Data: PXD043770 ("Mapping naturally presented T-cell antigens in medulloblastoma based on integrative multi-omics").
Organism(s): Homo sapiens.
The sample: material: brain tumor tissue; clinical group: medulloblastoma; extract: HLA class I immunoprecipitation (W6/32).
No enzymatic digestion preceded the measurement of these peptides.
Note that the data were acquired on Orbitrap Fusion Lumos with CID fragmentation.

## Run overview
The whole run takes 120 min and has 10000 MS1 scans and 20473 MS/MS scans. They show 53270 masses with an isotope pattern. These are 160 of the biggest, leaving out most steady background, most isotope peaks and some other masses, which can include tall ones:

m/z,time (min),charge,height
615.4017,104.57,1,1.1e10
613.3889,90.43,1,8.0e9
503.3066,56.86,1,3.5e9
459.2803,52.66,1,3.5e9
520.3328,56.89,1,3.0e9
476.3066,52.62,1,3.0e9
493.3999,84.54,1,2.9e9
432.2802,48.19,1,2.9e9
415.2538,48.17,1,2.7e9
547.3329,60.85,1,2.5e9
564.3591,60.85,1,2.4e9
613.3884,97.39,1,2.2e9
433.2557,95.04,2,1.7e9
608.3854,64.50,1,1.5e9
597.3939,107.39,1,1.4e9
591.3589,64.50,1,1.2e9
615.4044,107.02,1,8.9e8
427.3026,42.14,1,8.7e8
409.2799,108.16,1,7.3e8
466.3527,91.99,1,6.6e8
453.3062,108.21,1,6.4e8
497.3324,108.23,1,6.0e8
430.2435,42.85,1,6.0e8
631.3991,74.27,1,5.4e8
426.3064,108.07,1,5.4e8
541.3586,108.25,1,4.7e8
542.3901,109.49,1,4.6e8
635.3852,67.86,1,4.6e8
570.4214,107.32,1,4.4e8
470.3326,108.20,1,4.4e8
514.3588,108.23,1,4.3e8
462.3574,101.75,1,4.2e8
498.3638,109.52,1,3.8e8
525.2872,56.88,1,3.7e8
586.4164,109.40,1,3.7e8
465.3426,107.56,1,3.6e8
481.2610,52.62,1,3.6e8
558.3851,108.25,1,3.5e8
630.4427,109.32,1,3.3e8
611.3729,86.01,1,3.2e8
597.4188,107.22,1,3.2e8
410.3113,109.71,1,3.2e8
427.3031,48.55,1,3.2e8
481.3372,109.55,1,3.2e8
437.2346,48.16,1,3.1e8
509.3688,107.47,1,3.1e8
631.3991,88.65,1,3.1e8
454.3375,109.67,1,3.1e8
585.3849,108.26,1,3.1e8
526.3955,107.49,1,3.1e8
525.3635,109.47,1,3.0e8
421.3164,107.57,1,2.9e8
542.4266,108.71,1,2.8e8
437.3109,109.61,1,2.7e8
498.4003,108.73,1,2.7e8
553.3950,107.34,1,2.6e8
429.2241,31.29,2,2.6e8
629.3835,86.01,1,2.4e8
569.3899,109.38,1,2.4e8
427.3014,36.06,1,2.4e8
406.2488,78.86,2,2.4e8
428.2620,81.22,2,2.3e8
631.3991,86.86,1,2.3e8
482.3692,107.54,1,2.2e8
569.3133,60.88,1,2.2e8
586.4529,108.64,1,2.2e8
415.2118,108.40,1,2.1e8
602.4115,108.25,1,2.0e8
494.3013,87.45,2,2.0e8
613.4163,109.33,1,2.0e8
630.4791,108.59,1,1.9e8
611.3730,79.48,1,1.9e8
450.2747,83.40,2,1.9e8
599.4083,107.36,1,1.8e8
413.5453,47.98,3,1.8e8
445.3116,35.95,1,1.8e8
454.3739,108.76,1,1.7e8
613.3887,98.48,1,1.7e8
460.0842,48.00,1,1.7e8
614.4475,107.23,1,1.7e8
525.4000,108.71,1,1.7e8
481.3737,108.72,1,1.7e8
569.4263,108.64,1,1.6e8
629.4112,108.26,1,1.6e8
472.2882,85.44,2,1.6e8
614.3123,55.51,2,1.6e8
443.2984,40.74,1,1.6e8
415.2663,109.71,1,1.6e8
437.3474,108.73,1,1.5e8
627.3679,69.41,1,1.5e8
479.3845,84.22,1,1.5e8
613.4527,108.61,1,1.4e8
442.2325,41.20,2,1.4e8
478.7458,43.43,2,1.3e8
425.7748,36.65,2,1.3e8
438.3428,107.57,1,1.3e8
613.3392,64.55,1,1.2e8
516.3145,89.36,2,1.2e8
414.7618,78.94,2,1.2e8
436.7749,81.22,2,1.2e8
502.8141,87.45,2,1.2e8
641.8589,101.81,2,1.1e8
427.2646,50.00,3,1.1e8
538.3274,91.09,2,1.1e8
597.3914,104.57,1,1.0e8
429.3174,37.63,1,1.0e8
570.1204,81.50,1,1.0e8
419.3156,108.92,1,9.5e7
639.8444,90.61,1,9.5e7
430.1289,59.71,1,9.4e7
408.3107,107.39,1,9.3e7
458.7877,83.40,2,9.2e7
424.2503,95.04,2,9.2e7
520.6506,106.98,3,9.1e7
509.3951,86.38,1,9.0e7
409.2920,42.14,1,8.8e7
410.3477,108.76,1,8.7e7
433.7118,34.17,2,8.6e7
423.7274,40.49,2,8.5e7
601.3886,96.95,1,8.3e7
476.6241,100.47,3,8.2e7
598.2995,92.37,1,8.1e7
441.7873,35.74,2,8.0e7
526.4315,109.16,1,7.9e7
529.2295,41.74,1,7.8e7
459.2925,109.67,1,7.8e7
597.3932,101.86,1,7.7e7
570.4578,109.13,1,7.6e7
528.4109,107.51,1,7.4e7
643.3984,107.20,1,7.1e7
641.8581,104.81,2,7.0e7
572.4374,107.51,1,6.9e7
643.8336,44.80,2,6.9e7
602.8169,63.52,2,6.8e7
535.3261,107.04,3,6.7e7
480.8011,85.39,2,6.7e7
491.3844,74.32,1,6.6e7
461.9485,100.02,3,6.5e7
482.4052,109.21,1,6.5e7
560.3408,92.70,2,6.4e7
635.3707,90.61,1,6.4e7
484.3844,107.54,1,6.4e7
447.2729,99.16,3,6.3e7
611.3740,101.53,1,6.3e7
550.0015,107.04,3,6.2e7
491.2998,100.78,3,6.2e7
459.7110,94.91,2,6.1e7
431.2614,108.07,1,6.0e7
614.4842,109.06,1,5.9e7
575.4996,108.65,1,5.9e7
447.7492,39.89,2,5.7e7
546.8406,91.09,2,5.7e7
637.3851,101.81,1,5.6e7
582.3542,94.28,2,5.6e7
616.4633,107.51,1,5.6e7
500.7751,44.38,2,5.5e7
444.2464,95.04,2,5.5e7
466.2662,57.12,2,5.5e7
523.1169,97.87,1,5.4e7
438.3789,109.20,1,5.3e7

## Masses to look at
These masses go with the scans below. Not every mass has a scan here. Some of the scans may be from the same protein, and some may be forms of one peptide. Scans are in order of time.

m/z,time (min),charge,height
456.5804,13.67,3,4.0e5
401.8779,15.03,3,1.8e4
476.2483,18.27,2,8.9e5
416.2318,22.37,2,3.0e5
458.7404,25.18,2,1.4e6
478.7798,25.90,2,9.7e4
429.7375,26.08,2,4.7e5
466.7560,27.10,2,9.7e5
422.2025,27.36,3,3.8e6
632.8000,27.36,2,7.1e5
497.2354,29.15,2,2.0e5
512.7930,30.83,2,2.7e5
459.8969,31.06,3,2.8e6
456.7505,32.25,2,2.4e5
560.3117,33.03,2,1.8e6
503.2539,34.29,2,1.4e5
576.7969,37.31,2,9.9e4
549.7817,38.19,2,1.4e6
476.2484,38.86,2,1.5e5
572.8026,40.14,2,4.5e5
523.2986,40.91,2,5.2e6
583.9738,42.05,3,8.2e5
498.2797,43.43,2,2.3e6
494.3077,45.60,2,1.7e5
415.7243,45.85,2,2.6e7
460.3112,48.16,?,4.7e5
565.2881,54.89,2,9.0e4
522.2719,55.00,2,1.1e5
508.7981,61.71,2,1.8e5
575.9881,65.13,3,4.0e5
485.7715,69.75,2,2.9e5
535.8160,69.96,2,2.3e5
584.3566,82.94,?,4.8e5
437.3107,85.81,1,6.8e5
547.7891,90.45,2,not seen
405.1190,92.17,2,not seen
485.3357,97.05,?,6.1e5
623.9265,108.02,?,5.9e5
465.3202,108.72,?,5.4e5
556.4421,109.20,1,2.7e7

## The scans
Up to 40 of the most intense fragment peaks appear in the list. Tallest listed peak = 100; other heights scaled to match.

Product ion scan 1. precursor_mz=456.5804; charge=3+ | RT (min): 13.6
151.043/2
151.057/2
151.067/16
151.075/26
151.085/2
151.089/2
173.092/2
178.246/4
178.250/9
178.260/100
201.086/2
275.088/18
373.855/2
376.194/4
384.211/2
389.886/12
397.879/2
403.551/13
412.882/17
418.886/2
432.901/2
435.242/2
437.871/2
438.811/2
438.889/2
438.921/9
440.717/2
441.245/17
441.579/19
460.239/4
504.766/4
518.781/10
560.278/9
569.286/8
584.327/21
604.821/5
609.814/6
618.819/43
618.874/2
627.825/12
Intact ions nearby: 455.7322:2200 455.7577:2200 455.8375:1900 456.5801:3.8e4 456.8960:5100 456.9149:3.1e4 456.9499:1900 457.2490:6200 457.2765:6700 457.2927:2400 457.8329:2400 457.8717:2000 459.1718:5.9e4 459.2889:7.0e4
Peptide: AEKREHEKEVL, probability 99%
From: Stathmin (STMN1, P16949)
Labelled peaks:
173.092,a2
201.086,b2
376.194,b6^2+
389.886,y9^3+
432.901,y10^3+
440.717,b7^2+
504.766,b8^2+
560.278,b9-H2O^2+
569.286,b9^2+
584.327,y9^2+
609.814,b10-H2O^2+
618.819,b10^2+

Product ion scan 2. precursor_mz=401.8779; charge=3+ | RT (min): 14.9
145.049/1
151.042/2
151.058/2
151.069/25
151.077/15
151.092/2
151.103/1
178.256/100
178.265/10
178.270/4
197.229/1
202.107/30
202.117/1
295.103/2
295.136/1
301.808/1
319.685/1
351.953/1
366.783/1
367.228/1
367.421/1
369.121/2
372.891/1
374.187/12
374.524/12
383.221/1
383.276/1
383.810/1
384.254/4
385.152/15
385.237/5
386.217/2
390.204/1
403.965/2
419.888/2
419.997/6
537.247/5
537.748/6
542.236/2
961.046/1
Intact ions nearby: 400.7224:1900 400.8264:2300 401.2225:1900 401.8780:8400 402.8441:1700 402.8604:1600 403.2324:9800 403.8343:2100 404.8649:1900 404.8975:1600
Peptide: no reliable match

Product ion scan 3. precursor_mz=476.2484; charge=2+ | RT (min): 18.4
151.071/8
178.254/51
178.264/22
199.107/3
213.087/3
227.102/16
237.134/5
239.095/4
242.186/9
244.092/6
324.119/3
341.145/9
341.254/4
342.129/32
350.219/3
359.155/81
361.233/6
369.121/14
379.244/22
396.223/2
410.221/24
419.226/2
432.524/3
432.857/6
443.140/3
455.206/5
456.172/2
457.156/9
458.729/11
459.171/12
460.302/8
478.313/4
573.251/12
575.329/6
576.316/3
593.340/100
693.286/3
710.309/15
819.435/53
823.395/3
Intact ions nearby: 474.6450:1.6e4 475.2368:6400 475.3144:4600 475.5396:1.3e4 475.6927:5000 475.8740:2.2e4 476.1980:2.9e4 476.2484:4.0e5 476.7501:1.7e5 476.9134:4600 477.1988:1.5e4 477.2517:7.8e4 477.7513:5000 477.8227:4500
Peptide: KLHVDPEN, probability 99%
From: Hemoglobin subunit beta (HBB, P68871) (or a close relative)
Labelled peaks:
199.107,int(PE-CO)
213.087,int(DP)
227.102,int(PE)
237.134,int(HV)
242.186,b2
244.092,y2-H2O
341.145,y3-H2O
342.129,y3-NH3
350.219,int(LHV)
359.155,y3
361.233,b3-H2O
379.244,b3
410.221,b7^2+
456.172,y4-H2O
457.156,y4-NH3
460.302,b4-H2O
478.313,b4
573.251,y5
575.329,b5-H2O
576.316,b5-NH3
593.340,b5
693.286,y6-NH3
710.309,y6
819.435,b7
823.395,y7

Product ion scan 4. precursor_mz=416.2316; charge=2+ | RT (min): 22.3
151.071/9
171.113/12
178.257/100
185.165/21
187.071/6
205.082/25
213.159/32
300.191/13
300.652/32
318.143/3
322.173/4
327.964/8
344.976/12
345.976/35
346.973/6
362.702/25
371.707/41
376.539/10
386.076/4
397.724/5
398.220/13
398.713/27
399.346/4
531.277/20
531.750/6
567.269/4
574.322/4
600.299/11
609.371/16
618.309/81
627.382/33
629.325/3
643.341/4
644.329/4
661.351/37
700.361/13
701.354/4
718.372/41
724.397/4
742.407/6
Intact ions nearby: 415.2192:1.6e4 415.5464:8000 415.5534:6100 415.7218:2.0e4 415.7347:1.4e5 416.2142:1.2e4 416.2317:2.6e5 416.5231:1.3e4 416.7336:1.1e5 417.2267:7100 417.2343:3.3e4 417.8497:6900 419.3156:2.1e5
Peptide: IGSKLQDA, probability 95%
From: Protein S100-A6 (S100A6, P06703)
Labelled peaks:
171.113,b2
187.071,y2-H2O
205.082,y2
322.173,y6-H2O^2+
362.702,b7-H2O^2+
371.707,b7^2+
574.322,y5
609.371,b6-H2O
627.382,b6
643.341,y6-H2O
644.329,y6-NH3
661.351,y6
700.361,y7-H2O
718.372,y7
724.397,b7-H2O
742.407,b7

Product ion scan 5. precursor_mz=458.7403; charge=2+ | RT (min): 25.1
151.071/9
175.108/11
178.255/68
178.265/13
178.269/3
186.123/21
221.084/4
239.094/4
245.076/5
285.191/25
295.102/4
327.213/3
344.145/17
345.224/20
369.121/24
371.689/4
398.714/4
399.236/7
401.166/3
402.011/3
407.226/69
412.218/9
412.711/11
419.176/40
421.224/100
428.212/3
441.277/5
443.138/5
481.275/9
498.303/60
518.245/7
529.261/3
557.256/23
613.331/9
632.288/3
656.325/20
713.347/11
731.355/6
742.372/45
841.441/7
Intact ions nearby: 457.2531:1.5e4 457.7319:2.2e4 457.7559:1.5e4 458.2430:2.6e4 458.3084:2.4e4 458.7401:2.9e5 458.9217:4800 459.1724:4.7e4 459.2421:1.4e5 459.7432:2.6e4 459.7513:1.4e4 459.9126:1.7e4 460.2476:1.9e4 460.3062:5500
Peptide: GKVNVDEVG, probability 99%
From: Hemoglobin subunit beta (HBB, P68871) (or a close relative)
Labelled peaks:
175.108,y2
186.123,b2
245.076,int(DE)
285.191,b3
344.145,int(VDE)
371.689,b7^2+
399.236,b4
401.166,y4-H2O
412.218,b8-H2O^2+
412.711,b8-NH3^2+
419.176,y4
421.224,b8^2+
428.212,int(VNVD)
481.275,b5-NH3
498.303,b5
518.245,y5
613.331,b6
632.288,y6
713.347,y7-H2O
731.355,y7
742.372,b7
841.441,b8

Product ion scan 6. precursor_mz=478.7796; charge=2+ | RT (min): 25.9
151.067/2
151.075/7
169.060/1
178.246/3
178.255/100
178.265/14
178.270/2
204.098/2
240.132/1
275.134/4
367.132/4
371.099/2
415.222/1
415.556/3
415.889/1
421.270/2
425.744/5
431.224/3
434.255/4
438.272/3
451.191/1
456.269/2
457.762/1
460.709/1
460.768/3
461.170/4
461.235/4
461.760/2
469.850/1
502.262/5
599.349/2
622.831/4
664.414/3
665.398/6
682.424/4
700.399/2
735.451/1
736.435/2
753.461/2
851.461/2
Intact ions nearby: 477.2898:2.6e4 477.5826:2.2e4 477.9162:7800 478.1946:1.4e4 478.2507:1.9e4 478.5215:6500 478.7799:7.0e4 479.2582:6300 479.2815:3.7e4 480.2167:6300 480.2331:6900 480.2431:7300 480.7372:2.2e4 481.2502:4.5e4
Peptide: QKVVAGVANA, probability 99%
From: Hemoglobin subunit beta (HBB, P68871) (or a close relative)
Labelled peaks:
204.098,y2
240.132,b2-NH3
275.134,y3
425.744,b9-NH3^2+
431.224,y5
434.255,b9^2+
438.272,b4-NH3
502.262,y6
664.414,b7-H2O
665.398,b7-NH3
682.424,b7
700.399,y8
735.451,b8-H2O
736.435,b8-NH3
753.461,b8

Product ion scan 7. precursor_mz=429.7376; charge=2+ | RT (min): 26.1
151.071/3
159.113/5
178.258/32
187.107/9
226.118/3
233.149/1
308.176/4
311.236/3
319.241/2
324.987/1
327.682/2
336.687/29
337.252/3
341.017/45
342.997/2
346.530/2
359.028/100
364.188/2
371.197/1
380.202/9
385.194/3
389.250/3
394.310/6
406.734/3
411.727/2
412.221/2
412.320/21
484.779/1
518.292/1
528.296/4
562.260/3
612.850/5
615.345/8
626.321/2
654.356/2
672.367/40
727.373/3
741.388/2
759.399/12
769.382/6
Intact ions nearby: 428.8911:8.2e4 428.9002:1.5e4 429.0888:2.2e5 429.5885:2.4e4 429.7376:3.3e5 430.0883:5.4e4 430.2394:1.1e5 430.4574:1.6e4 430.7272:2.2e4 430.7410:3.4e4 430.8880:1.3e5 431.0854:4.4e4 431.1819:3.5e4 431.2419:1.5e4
Peptide: VSGPERTI, probability 99%
From: Alpha-crystallin B chain (CRYAB, P02511)
Labelled peaks:
159.113,a2
187.107,b2
226.118,b3-H2O
233.149,y2
308.176,y5^2+
327.682,y6-H2O^2+
336.687,y6^2+
364.188,b7^2+
371.197,y7-H2O^2+
380.202,y7^2+
389.250,y3
518.292,y4
615.345,y5
626.321,b6
654.356,y6-H2O
672.367,y6
727.373,b7
741.388,y7-H2O
759.399,y7

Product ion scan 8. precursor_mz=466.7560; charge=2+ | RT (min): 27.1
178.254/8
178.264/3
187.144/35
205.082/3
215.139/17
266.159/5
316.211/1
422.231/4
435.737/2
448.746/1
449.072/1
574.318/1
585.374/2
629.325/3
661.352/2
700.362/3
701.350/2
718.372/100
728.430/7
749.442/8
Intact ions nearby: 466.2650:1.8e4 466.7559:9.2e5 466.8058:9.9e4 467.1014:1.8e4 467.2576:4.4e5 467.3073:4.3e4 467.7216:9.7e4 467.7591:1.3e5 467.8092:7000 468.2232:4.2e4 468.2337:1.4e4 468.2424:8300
Relative to scan 4, the neutral mass is about 101.05 Da heavier. The peaks in common include that scan's y2, y5, y6 and y7. Moved by the same mass, divided by the ion's charge: that scan's b6 to 728.430 (b7 here), b7^2+ to 422.231 (b8^2+ here).
Peptide: TIGSKLQDA, probability 99%
From: Protein S100-A6 (S100A6, P06703)
Labelled peaks:
187.144,a2
205.082,y2
215.139,b2
422.231,b8^2+
574.318,y5
661.352,y6
700.362,y7-H2O
701.350,y7-NH3
718.372,y7
728.430,b7

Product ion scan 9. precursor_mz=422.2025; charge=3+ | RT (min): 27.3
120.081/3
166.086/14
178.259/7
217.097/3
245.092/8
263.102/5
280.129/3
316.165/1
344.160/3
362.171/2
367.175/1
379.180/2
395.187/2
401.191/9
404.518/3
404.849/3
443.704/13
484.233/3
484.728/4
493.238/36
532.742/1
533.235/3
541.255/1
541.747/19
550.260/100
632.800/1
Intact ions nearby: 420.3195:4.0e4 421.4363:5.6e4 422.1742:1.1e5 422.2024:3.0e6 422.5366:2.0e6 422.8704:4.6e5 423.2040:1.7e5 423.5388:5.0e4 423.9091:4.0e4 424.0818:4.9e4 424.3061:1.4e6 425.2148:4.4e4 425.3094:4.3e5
Peptide: DRNKDQEVNF, probability 90%
From: Protein S100-A6 (S100A6, P06703)
Labelled peaks:
120.081,F immonium
166.086,y1
263.102,y2-NH3
280.129,y2
362.171,y3-NH3
379.180,b6^2+
443.704,b7^2+
484.233,b8-H2O^2+
484.728,b8-NH3^2+
493.238,b8^2+
541.255,b9-H2O^2+
541.747,b9-NH3^2+
550.260,b9^2+
632.800,parent^2+

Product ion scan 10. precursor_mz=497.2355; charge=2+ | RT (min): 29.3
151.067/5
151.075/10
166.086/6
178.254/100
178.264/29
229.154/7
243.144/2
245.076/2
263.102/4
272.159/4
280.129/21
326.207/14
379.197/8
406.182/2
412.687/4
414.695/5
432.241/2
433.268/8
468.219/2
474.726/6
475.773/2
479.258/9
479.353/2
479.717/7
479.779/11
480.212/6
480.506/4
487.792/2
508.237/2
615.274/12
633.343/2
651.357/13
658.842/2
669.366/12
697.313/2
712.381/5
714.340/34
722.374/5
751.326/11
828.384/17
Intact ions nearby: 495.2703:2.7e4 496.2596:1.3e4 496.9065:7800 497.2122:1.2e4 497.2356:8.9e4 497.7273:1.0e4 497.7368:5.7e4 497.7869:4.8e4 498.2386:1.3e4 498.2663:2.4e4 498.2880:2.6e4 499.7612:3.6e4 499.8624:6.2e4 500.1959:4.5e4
Compared with scan 9, this peptide measures about 271.13 Da lighter. Shared peaks include that scan's y1 and y2. Moved by the same mass, divided by the ion's charge: scan 9's b9^2+ to 414.695 (b7^2+ here).
Peptide: NKDQEVNF, probability 99%
From: Protein S100-A6 (S100A6, P06703)
Labelled peaks:
166.086,y1
243.144,b2
263.102,y2-NH3
280.129,y2
379.197,y3
406.182,b7-NH3^2+
414.695,b7^2+
468.219,b4-H2O
508.237,y4
615.274,b5
697.313,b6-NH3
714.340,b6
751.326,y6
828.384,b7

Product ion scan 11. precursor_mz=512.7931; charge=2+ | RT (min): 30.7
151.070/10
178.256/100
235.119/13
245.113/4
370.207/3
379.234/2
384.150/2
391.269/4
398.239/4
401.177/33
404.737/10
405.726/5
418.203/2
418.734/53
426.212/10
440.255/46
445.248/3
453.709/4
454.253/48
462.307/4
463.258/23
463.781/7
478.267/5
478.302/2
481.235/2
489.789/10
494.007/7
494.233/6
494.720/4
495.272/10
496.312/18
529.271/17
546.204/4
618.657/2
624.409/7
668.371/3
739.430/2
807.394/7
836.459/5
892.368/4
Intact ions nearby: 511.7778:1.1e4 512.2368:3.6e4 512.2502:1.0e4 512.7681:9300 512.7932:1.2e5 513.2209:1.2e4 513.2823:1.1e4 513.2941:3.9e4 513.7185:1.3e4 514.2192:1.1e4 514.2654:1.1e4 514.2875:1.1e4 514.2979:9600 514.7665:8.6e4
Peptide: REDKPPLAV, probability 99%
From: Plexin-D1 (PLXND1, Q9Y4D7)
Labelled peaks:
379.234,int(PPLA)
384.150,b3-NH3
401.177,b3
418.734,b7^2+
445.248,b8-H2O^2+
454.253,b8^2+
496.312,y5
529.271,b4
624.409,y6
739.430,y7
836.459,b7

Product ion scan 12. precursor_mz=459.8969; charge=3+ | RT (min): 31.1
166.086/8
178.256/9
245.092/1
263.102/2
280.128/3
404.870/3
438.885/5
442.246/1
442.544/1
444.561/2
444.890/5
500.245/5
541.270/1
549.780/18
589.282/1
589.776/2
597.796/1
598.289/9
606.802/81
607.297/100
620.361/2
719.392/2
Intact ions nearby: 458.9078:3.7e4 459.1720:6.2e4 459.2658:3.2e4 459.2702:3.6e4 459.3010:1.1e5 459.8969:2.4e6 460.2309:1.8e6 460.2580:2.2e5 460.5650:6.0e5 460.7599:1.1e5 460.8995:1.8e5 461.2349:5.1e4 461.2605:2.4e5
Relative to scan 9, this peptide measures about 113.08 Da heavier. Recurring here: that scan's y1 and y2. Shifted by that mass, divided by the ion's charge: scan 9's b7^2+ to 500.245 (b8^2+ here), b8^2+ to 549.780 (b9^2+ here), b9^2+ to 606.802 (b10^2+ here).
Peptide: LDRNKDQEVNF, probability 90%
From: Protein S100-A6 (S100A6, P06703)
Labelled peaks:
166.086,y1
263.102,y2-NH3
280.128,y2
500.245,b8^2+
541.270,b9-NH3^2+
549.780,b9^2+
597.796,b10-H2O^2+
598.289,b10-NH3^2+
606.802,b10^2+

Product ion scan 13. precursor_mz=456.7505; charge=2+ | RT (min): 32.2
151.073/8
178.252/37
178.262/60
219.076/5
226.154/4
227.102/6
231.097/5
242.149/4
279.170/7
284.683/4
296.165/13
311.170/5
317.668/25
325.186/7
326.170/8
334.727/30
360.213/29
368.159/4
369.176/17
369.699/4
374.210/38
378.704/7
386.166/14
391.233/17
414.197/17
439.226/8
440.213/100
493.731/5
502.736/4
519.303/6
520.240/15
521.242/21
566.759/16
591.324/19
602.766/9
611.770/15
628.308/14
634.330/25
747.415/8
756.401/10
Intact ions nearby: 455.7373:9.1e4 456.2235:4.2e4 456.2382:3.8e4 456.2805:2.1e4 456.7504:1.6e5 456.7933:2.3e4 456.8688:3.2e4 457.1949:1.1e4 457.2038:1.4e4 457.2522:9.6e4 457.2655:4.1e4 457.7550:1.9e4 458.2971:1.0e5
Peptide: GVKPHDIF, probability 99%
From: Calponin-1 (CNN1, P51911)
Labelled peaks:
279.170,y2
317.668,b6^2+
369.699,y6-H2O^2+
374.210,b7^2+
378.704,y6^2+
519.303,b5
628.308,y5
634.330,b6
747.415,b7
756.401,y6

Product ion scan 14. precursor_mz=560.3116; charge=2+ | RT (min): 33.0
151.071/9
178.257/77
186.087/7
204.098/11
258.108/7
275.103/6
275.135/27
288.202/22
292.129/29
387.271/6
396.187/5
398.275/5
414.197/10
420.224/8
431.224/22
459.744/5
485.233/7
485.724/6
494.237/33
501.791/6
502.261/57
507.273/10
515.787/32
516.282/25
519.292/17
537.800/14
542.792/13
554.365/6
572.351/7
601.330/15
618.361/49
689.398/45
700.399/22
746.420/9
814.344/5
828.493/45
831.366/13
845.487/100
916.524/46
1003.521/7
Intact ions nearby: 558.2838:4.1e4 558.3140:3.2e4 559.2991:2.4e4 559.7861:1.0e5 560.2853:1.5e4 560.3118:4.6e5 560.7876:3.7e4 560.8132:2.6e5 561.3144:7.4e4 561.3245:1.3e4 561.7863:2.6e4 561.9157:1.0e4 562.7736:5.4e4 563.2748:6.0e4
Relative to scan 6, the neutral mass is about 163.06 Da heavier. The peaks in common include that scan's y2, y3, y5, y6 and y8. Moved by the same mass, divided by the ion's charge: that scan's b7 to 845.487 (b8 here), b8 to 916.524 (b9 here), b9^2+ to 515.787 (b10^2+ here).
Peptide: YQKVVAGVANA, probability 99%
From: Hemoglobin subunit beta (HBB, P68871) (or a close relative)
Labelled peaks:
186.087,y2-H2O
204.098,y2
258.108,y3-NH3
275.103,b2-NH3
275.135,y3
292.129,b2
398.275,int(KVVA)
414.197,y5-NH3
420.224,b3
431.224,y5
485.233,y6-NH3
502.261,y6
507.273,b10-NH3^2+
515.787,b10^2+
519.292,b4
601.330,y7
618.361,b5
689.398,b6
700.399,y8
746.420,b7
828.493,y9
845.487,b8
916.524,b9

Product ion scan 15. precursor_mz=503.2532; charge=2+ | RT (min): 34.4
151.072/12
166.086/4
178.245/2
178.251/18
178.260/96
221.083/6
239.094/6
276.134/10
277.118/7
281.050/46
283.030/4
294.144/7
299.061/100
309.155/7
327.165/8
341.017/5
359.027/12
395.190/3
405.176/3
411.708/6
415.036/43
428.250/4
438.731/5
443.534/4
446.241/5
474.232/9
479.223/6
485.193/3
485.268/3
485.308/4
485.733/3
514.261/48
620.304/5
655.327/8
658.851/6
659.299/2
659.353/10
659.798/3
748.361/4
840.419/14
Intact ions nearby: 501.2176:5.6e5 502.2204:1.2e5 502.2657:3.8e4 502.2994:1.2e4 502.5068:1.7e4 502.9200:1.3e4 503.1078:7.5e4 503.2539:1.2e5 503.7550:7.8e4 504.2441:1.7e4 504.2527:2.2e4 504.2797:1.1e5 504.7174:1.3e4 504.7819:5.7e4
Peptide: (+42.01)-SKQQPTQF, probability 99%
From: Septin-2 (SEPTIN2, Q15019)
Labelled peaks:
166.086,y1
276.134,y2-H2O
277.118,y2-NH3
294.144,y2
309.155,int(QPT-H2O)
327.165,int(QPT)
395.190,y3
411.708,b7-H2O^2+
438.731,y7^2+
474.232,y4-H2O
514.261,b4
620.304,y5
748.361,y6
840.419,b7

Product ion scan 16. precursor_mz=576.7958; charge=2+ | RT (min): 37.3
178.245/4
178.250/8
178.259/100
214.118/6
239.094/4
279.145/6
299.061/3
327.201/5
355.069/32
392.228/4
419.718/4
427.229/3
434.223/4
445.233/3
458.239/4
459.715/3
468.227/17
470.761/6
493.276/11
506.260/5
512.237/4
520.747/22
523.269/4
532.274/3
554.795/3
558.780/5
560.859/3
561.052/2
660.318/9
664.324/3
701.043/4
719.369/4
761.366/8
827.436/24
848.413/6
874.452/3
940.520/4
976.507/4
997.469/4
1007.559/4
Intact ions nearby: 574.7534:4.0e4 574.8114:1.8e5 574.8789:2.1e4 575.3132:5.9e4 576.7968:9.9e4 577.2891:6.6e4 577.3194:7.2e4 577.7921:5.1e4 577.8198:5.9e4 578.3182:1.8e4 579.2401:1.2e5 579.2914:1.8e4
Peptide: (+42.01)-VHLTPEEKSA, probability 99%
From: Hemoglobin subunit beta (HBB, P68871) (or a close relative)
Labelled peaks:
279.145,b2
392.228,b3
434.223,y4
493.276,b4
506.260,y9^2+
523.269,b9-H2O^2+
532.274,b9^2+
660.318,y6
719.369,b6
761.366,y7
848.413,b7
874.452,y8
976.507,b8
Looks chimeric with: VNLPINGNGKQ (2+), giving b2 214.118, b3 327.201, y8 827.436, y9 940.520, b10 1007.559

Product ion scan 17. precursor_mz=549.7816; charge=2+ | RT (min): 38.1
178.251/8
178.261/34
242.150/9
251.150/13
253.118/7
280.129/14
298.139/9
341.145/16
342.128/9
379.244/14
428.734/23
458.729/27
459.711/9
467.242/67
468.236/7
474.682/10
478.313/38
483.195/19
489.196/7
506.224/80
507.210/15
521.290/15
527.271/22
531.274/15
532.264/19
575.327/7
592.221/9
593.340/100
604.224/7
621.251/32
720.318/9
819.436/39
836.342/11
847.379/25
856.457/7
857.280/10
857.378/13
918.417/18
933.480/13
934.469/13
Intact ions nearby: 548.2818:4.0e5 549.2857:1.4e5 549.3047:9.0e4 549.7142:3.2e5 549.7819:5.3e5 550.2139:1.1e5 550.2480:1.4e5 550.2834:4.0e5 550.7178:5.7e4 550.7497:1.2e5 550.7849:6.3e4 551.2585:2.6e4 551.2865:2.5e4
Compared with scan 3, this peptide measures about 147.07 Da heavier. The peaks in common include that scan's b3, b4, b5 and b7. Shifted by that mass: that scan's y3 to 506.224 (y4 here), y5 to 720.318 (y6 here), y6 to 857.378 (y7 here).
Peptide: KLHVDPENF, probability 99%
From: Hemoglobin subunit beta (HBB, P68871) (or a close relative)
Labelled peaks:
251.150,int(LH)
280.129,y2
341.145,int(PEN)
342.128,int(DPE)
379.244,b3
458.729,b8-NH3^2+
467.242,b8^2+
478.313,b4
489.196,y4-NH3
506.224,y4
575.327,b5-H2O
593.340,b5
604.224,y5-NH3
621.251,y5
720.318,y6
819.436,b7
857.378,y7
933.480,b8

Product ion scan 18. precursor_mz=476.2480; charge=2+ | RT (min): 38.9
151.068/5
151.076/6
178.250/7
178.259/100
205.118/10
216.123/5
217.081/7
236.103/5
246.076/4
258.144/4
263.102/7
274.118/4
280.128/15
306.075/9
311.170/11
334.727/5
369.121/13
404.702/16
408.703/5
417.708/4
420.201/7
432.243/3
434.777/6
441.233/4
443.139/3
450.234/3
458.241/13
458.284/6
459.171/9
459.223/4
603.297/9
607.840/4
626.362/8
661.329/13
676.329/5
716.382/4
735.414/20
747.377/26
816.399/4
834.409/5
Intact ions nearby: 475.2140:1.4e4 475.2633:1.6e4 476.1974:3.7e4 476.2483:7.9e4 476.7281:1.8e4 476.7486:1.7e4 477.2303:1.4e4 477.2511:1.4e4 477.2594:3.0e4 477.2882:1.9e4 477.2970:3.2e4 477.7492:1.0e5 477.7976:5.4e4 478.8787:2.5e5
Peptide: SEFRAGVSV, probability 99%
From: Carboxymethylenebutenolidase homolog (CMBL, Q96DG6)
Labelled peaks:
205.118,y2
217.081,b2
408.703,b8-H2O^2+
417.708,b8^2+
432.243,y5
735.414,y7
747.377,b7
816.399,b8-H2O
834.409,b8

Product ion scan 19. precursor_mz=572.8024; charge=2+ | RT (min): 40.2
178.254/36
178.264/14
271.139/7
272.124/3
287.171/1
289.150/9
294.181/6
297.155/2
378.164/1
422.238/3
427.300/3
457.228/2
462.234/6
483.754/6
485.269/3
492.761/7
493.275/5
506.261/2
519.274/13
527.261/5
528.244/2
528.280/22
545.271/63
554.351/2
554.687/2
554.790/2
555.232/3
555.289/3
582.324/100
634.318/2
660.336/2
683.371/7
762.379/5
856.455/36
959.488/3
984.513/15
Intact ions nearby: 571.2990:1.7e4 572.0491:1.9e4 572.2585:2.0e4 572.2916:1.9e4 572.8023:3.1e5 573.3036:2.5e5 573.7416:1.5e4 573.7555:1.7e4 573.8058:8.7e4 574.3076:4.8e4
Peptide: GKEFTPPVQAA, probability 99%
From: Hemoglobin subunit beta (HBB, P68871) (or a close relative)
Labelled peaks:
271.139,y3-H2O
272.124,y3-NH3
287.171,a3
289.150,y3
294.181,int(PPV)
297.155,b3-H2O
378.164,int(EFT)
422.238,int(PPVQ)
462.234,b4
483.754,b9-H2O^2+
485.269,y5
492.761,b9^2+
493.275,int(PPVQA)
506.261,int(KEFT)
519.274,b10-H2O^2+
528.280,b10^2+
545.271,b5-H2O
582.324,y6
660.336,b6
683.371,y7
856.455,b8
959.488,y9
984.513,b9

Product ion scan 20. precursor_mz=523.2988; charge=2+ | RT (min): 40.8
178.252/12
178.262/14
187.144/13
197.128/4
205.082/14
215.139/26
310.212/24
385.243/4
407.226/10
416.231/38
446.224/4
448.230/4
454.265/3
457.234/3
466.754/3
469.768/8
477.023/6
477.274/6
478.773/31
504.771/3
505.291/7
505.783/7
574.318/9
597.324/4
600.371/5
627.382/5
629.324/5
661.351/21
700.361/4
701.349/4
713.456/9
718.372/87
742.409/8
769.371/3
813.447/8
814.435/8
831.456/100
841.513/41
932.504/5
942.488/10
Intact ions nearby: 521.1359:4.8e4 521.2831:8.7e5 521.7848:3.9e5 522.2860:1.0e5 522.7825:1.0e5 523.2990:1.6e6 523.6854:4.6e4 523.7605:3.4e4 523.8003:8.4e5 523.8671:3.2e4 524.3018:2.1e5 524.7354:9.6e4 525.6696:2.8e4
Compared with scan 8, this peptide measures about 113.09 Da heavier. Recurring here: scan 8's y2, y5, y6 and y7. Moved by the same mass, divided by the ion's charge: scan 8's b7 to 841.513 (b8 here), b8^2+ to 478.773 (b9^2+ here).
Peptide: LTIGSKLQDA, probability 99%
From: Protein S100-A6 (S100A6, P06703)
Labelled peaks:
187.144,a2
197.128,b2-H2O
205.082,y2
215.139,b2
310.212,b3-H2O
385.243,b4
407.226,y8-H2O^2+
416.231,y8^2+
446.224,y4
454.265,b5-H2O
466.754,y9^2+
469.768,b9-H2O^2+
478.773,b9^2+
574.318,y5
600.371,b6
661.351,y6
700.361,y7-H2O
701.349,y7-NH3
713.456,b7
718.372,y7
813.447,y8-H2O
814.435,y8-NH3
831.456,y8
841.513,b8
932.504,y9

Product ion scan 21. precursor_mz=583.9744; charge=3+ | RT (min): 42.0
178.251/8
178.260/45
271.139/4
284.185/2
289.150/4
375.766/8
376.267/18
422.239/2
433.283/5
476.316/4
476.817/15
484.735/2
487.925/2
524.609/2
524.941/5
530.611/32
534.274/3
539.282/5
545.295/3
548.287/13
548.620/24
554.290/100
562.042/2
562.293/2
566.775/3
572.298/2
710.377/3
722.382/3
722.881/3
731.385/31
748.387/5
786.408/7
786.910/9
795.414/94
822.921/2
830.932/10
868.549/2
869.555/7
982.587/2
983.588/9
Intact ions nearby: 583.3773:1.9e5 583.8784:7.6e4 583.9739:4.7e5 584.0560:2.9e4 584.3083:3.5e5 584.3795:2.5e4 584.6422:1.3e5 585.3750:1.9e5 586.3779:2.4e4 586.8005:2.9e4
Relative to scan 19, the neutral mass is about 605.31 Da heavier. Shared peaks include that scan's y3. Shifted by that mass, divided by the ion's charge: that scan's b9^2+ to 795.414 (b14^2+ here), b10^2+ to 830.932 (b15^2+ here).
Peptide: LAHHFGKEFTPPVQAA, probability 90%
From: Hemoglobin subunit beta (HBB, P68871) (or a close relative)
Labelled peaks:
271.139,y3-H2O
289.150,y3
422.239,int(PPVQ)
534.274,b9^2+
722.382,b13-H2O^2+
722.881,b13-H2O^2+ 13C
731.385,b13^2+
786.408,b14-H2O^2+
786.910,b14-H2O^2+ 13C
795.414,b14^2+
830.932,b15^2+

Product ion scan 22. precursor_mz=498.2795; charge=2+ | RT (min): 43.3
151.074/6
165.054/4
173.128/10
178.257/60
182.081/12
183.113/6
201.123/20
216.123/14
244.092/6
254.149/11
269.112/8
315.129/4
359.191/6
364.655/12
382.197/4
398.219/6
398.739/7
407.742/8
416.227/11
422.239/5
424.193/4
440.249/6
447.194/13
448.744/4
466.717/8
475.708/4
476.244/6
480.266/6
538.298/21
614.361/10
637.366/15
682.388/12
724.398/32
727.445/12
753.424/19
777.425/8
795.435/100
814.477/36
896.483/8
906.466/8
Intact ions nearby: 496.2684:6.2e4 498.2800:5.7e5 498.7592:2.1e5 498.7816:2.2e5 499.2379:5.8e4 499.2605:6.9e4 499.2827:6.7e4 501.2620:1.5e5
Peptide: VTASVRLSY, probability 99%
From: von Willebrand factor (VWF, P04275)
Labelled peaks:
173.128,a2
182.081,y1
183.113,b2-H2O
201.123,b2
254.149,b3-H2O
269.112,y2
359.191,b4
382.197,y3
398.219,y7^2+
398.739,b8-H2O^2+
407.742,b8^2+
440.249,b5-H2O
448.744,y8^2+
538.298,y4
614.361,b6
637.366,y5
724.398,y6
727.445,b7
777.425,y7-H2O
795.435,y7
814.477,b8
896.483,y8

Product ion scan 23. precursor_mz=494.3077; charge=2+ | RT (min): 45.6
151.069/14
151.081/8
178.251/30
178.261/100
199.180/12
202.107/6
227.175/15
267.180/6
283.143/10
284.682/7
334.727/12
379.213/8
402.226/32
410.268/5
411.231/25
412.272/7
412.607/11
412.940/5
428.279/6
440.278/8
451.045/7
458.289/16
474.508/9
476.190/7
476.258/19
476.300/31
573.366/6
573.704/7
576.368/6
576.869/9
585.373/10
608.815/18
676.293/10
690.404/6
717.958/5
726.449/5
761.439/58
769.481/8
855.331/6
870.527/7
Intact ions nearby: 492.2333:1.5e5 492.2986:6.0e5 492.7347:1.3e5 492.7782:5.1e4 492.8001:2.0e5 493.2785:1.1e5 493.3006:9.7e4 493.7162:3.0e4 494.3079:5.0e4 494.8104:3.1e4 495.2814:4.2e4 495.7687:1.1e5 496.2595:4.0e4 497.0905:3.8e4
Peptide: ILAEKTITV, probability 95%
From: Transmembrane protein 132C (TMEM132C, Q8N3T6) (or a close relative)
Labelled peaks:
199.180,a2
227.175,b2
690.404,y6
761.439,y7
769.481,b7
870.527,b8

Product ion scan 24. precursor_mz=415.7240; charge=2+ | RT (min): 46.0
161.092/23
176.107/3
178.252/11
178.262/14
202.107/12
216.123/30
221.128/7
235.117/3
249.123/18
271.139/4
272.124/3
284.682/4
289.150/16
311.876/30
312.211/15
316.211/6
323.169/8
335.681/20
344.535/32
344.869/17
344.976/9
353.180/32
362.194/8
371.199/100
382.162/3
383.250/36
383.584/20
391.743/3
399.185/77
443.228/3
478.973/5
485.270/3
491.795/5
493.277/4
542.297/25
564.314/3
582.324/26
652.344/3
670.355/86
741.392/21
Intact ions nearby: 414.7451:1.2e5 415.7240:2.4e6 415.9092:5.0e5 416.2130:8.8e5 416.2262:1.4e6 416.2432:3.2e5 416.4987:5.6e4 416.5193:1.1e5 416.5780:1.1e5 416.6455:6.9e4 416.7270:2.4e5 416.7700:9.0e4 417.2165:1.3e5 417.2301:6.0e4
Against scan 19, the neutral mass is about 314.16 Da lighter. The peaks in common include scan 19's y3, y5 and y6. Moved by the same mass: scan 19's b8 to 542.297 (b5 here), b9 to 670.355 (b6 here).
Peptide: FTPPVQAA, probability 99%
From: Hemoglobin subunit beta (HBB, P68871) (or a close relative)
Labelled peaks:
161.092,y2
221.128,a2
249.123,b2
271.139,y3-H2O
272.124,y3-NH3
289.150,y3
443.228,b4
485.270,y5
493.277,int(PPVQA)
542.297,b5
582.324,y6
652.344,b6-H2O
670.355,b6
741.392,b7

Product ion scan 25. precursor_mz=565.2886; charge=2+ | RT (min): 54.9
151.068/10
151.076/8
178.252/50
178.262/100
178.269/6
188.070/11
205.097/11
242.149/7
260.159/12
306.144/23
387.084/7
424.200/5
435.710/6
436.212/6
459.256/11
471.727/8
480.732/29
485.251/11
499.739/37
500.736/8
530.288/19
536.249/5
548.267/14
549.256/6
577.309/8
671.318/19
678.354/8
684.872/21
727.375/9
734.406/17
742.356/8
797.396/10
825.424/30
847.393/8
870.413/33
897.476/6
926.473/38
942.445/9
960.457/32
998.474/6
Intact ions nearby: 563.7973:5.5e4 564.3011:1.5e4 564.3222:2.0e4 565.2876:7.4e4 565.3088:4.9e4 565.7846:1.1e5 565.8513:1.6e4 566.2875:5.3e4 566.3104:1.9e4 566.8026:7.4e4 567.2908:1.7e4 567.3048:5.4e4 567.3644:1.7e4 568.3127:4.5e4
Peptide: (+42.01)-M(+15.99)DPLRAQQL, probability 98%
From: Mitochondrial import inner membrane translocase subunit Tim10 (TIMM10, P62072)
Labelled peaks:
242.149,y2-H2O
260.159,y2
435.710,b7^2+
436.212,b7^2+ 13C
459.256,y4
499.739,b8^2+
671.318,b5
742.356,b6
870.413,b7
998.474,b8
Looks chimeric with: AVYSRTFTW (2+), giving y1 205.097, y2 306.144, b5 577.309, b6 678.354, y6 797.396, b7 825.424, b8 926.473, y7 960.457

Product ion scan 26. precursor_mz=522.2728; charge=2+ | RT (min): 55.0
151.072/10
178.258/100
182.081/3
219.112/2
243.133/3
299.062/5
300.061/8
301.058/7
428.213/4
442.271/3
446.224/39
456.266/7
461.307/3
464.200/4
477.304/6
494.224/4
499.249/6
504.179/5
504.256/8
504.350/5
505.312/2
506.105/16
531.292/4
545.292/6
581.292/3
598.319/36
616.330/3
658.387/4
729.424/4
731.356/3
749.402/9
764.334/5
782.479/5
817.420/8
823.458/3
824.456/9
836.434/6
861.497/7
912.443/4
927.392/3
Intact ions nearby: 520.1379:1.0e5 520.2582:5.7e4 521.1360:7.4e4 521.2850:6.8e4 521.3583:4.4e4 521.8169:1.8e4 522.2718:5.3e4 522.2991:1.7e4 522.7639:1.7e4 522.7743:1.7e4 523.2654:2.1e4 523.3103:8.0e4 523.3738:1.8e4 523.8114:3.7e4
Peptide: VNVDAVGGEAL, probability 99%
From: Hemoglobin subunit delta (HBD, P02042) (or a close relative)
Labelled peaks:
428.213,b4
446.224,y5
499.249,b5
545.292,y6
581.292,b6-NH3
598.319,b6
616.330,y7
731.356,y8
912.443,b10

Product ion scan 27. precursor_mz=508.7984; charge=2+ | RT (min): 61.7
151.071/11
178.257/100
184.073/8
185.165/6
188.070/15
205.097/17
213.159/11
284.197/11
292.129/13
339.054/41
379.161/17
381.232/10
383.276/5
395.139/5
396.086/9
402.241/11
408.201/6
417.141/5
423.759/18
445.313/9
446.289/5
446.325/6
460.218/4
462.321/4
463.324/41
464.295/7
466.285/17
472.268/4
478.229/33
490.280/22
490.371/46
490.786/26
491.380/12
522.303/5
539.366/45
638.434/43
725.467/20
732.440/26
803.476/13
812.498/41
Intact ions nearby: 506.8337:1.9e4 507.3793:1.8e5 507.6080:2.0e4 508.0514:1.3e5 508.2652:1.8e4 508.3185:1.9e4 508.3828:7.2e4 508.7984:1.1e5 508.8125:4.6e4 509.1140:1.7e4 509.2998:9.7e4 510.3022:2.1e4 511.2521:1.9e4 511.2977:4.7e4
Peptide: RLLGVVSSW, probability 99%
From: Cullin-7 (CUL7, Q14999)
Labelled peaks:
205.097,y1
284.197,int(LLG)
292.129,y2
379.161,y3
383.276,b3
460.218,y4-H2O
478.229,y4
539.366,b5
638.434,b6
725.467,b7
812.498,b8

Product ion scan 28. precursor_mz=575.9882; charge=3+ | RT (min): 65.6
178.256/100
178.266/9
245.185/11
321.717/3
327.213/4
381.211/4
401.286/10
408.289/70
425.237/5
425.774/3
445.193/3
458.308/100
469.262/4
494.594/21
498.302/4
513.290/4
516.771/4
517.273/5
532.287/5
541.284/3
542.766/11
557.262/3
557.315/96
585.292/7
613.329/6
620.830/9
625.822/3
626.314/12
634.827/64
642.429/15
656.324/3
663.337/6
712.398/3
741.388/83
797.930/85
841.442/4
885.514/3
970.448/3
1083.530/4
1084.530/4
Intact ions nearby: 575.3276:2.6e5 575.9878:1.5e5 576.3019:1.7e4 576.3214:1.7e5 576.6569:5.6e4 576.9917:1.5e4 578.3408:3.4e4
Compared with scan 5, this peptide measures about 809.48 Da heavier. The peaks in common include that scan's b5, b6 and b8.
Peptide: GKVNVDEVGGEALGRLL, probability 98%
From: Hemoglobin subunit beta (HBB, P68871) (or a close relative)
Labelled peaks:
245.185,y2
321.717,y6^2+
327.213,int(LGR)
401.286,y3
458.308,y4
498.302,b5
542.766,b11^2+
557.315,y11^2+
613.329,b6
625.822,b13-H2O^2+
626.314,b13-NH3^2+
634.827,b13^2+
642.429,y6
663.337,b14^2+
741.388,b15^2+
797.930,b16^2+
841.442,b8
885.514,y9
1084.530,b11

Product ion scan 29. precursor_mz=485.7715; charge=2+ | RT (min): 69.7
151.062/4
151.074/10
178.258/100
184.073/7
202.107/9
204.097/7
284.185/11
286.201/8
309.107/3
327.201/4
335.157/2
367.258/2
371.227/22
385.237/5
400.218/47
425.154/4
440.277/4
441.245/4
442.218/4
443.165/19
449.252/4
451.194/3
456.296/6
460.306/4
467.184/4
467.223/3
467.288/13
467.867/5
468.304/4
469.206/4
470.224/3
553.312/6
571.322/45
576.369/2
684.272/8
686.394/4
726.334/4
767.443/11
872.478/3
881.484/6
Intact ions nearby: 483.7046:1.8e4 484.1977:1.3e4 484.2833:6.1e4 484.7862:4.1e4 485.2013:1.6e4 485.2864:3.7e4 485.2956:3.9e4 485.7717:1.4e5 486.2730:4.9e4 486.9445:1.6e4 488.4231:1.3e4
Peptide: LLWASPVNA, probability 90%
From: T cell receptor beta variable 6-1 (TRBV6-1, A0A0K0K1D8)
Labelled peaks:
204.097,y2
400.218,y4
470.224,y5-NH3
553.312,b5-H2O
571.322,b5
767.443,b7
881.484,b8

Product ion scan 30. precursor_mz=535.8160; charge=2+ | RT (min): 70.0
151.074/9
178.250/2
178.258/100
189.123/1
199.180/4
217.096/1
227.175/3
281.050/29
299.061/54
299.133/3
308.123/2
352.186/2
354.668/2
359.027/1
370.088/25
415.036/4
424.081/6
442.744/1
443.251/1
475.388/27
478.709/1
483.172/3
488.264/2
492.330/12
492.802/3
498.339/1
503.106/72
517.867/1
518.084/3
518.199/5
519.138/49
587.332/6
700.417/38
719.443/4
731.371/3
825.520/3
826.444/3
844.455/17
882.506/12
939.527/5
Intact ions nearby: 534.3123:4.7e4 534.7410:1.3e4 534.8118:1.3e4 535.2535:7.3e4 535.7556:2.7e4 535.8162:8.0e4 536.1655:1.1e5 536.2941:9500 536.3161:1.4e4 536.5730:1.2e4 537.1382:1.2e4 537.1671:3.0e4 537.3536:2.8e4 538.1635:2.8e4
Peptide: ILIEHLYGL, probability 90%
From: Prolow-density lipoprotein receptor-related protein 1 (LRP1, Q07954)
Labelled peaks:
189.123,y2
199.180,a2
227.175,b2
352.186,y3
719.443,b6
731.371,y6
826.444,y7-H2O
844.455,y7
882.506,b7
939.527,b8

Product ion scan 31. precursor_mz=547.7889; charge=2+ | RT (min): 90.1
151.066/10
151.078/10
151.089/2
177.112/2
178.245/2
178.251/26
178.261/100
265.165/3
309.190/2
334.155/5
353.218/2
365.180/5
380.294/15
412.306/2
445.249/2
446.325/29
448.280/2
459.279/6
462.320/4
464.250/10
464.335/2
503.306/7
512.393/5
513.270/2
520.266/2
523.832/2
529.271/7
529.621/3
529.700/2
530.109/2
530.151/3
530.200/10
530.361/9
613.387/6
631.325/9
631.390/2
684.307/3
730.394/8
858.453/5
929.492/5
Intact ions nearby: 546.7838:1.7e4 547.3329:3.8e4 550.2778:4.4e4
Peptide: M(+15.99)LLAWVQAF, probability 90%
From: Phosphoinositide-3-kinase-interacting protein 1 (PIK3IP1, Q96FE7)
Labelled peaks:
365.180,y3
445.249,b4
464.250,y4
631.325,b5
730.394,b6
858.453,b7
929.492,b8

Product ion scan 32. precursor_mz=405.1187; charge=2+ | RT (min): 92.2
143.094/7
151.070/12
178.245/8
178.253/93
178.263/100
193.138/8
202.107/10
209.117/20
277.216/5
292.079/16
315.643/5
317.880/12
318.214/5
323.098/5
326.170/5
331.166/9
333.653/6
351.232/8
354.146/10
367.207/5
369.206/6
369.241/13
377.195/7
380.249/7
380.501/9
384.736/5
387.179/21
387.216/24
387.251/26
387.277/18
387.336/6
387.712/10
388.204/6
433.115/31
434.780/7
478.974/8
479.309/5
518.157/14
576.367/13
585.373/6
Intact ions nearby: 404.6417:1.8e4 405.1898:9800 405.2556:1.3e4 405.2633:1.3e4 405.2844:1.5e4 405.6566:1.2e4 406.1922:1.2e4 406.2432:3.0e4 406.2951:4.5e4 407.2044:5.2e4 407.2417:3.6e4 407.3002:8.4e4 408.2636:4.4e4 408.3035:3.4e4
Peptide: unknown

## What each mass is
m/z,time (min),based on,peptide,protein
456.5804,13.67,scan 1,AEKREHEKEVL,STMN1
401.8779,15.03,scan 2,not assigned,-
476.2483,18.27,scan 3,KLHVDPEN,HBB (or a close relative)
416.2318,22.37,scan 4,IGSKLQDA,S100A6
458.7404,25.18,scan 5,GKVNVDEVG,HBB (or a close relative)
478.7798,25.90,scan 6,QKVVAGVANA,HBB (or a close relative)
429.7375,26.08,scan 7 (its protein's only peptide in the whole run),VSGPERTI,CRYAB (rests on one peptide)
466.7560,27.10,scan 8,TIGSKLQDA,S100A6
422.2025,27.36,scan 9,DRNKDQEVNF,S100A6
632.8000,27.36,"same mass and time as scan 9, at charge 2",DRNKDQEVNF,S100A6
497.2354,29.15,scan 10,NKDQEVNF,S100A6
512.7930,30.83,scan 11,REDKPPLAV,PLXND1
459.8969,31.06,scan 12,LDRNKDQEVNF,S100A6
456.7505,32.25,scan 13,GVKPHDIF,CNN1
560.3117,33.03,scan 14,YQKVVAGVANA,HBB (or a close relative)
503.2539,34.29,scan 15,(+42.01)-SKQQPTQF,SEPTIN2
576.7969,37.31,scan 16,(+42.01)-VHLTPEEKSA,HBB (or a close relative)
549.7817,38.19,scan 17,KLHVDPENF,HBB (or a close relative)
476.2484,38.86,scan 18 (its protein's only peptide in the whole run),SEFRAGVSV,CMBL (rests on one peptide)
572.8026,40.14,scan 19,GKEFTPPVQAA,HBB (or a close relative)
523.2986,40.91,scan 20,LTIGSKLQDA,S100A6
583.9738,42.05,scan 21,LAHHFGKEFTPPVQAA,HBB (or a close relative)
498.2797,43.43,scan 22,VTASVRLSY,VWF
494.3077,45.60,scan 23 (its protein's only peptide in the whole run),ILAEKTITV,TMEM132C (or a close relative) (rests on one peptide)
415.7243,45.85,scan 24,FTPPVQAA,HBB (or a close relative)
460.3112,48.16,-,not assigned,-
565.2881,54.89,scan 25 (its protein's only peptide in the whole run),(+42.01)-M(+15.99)DPLRAQQL,TIMM10 (rests on one peptide)
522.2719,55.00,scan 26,VNVDAVGGEAL,HBD (or a close relative)
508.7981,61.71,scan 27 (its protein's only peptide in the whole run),RLLGVVSSW,CUL7 (rests on one peptide)
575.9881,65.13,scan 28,GKVNVDEVGGEALGRLL,HBB (or a close relative)
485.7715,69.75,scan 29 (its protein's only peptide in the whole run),LLWASPVNA,TRBV6-1 (rests on one peptide)
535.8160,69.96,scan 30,ILIEHLYGL,LRP1
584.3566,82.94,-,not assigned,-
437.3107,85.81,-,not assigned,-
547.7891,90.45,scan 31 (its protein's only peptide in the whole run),M(+15.99)LLAWVQAF,PIK3IP1 (rests on one peptide)
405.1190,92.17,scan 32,not assigned,-
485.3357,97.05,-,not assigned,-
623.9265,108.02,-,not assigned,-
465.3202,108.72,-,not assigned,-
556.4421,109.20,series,"probably an ethoxylated polymer, in a series with steps of C2H4O",-

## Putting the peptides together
- Scans 3, 5, 6, 14, 16, 17, 19, 21, 24 and 28: 10 peptides of Hemoglobin subunit beta (HBB, P68871). These scans cover residues 2-11, 17-33, 96-104 and 115-141 of its 147 residues. 4 of the peptides could also come from a close relative.
- Scans 4, 8, 9, 10, 12 and 20: 6 peptides of Protein S100-A6 (S100A6, P06703). These scans cover residues 42-51 and 60-70 of its 90 residues.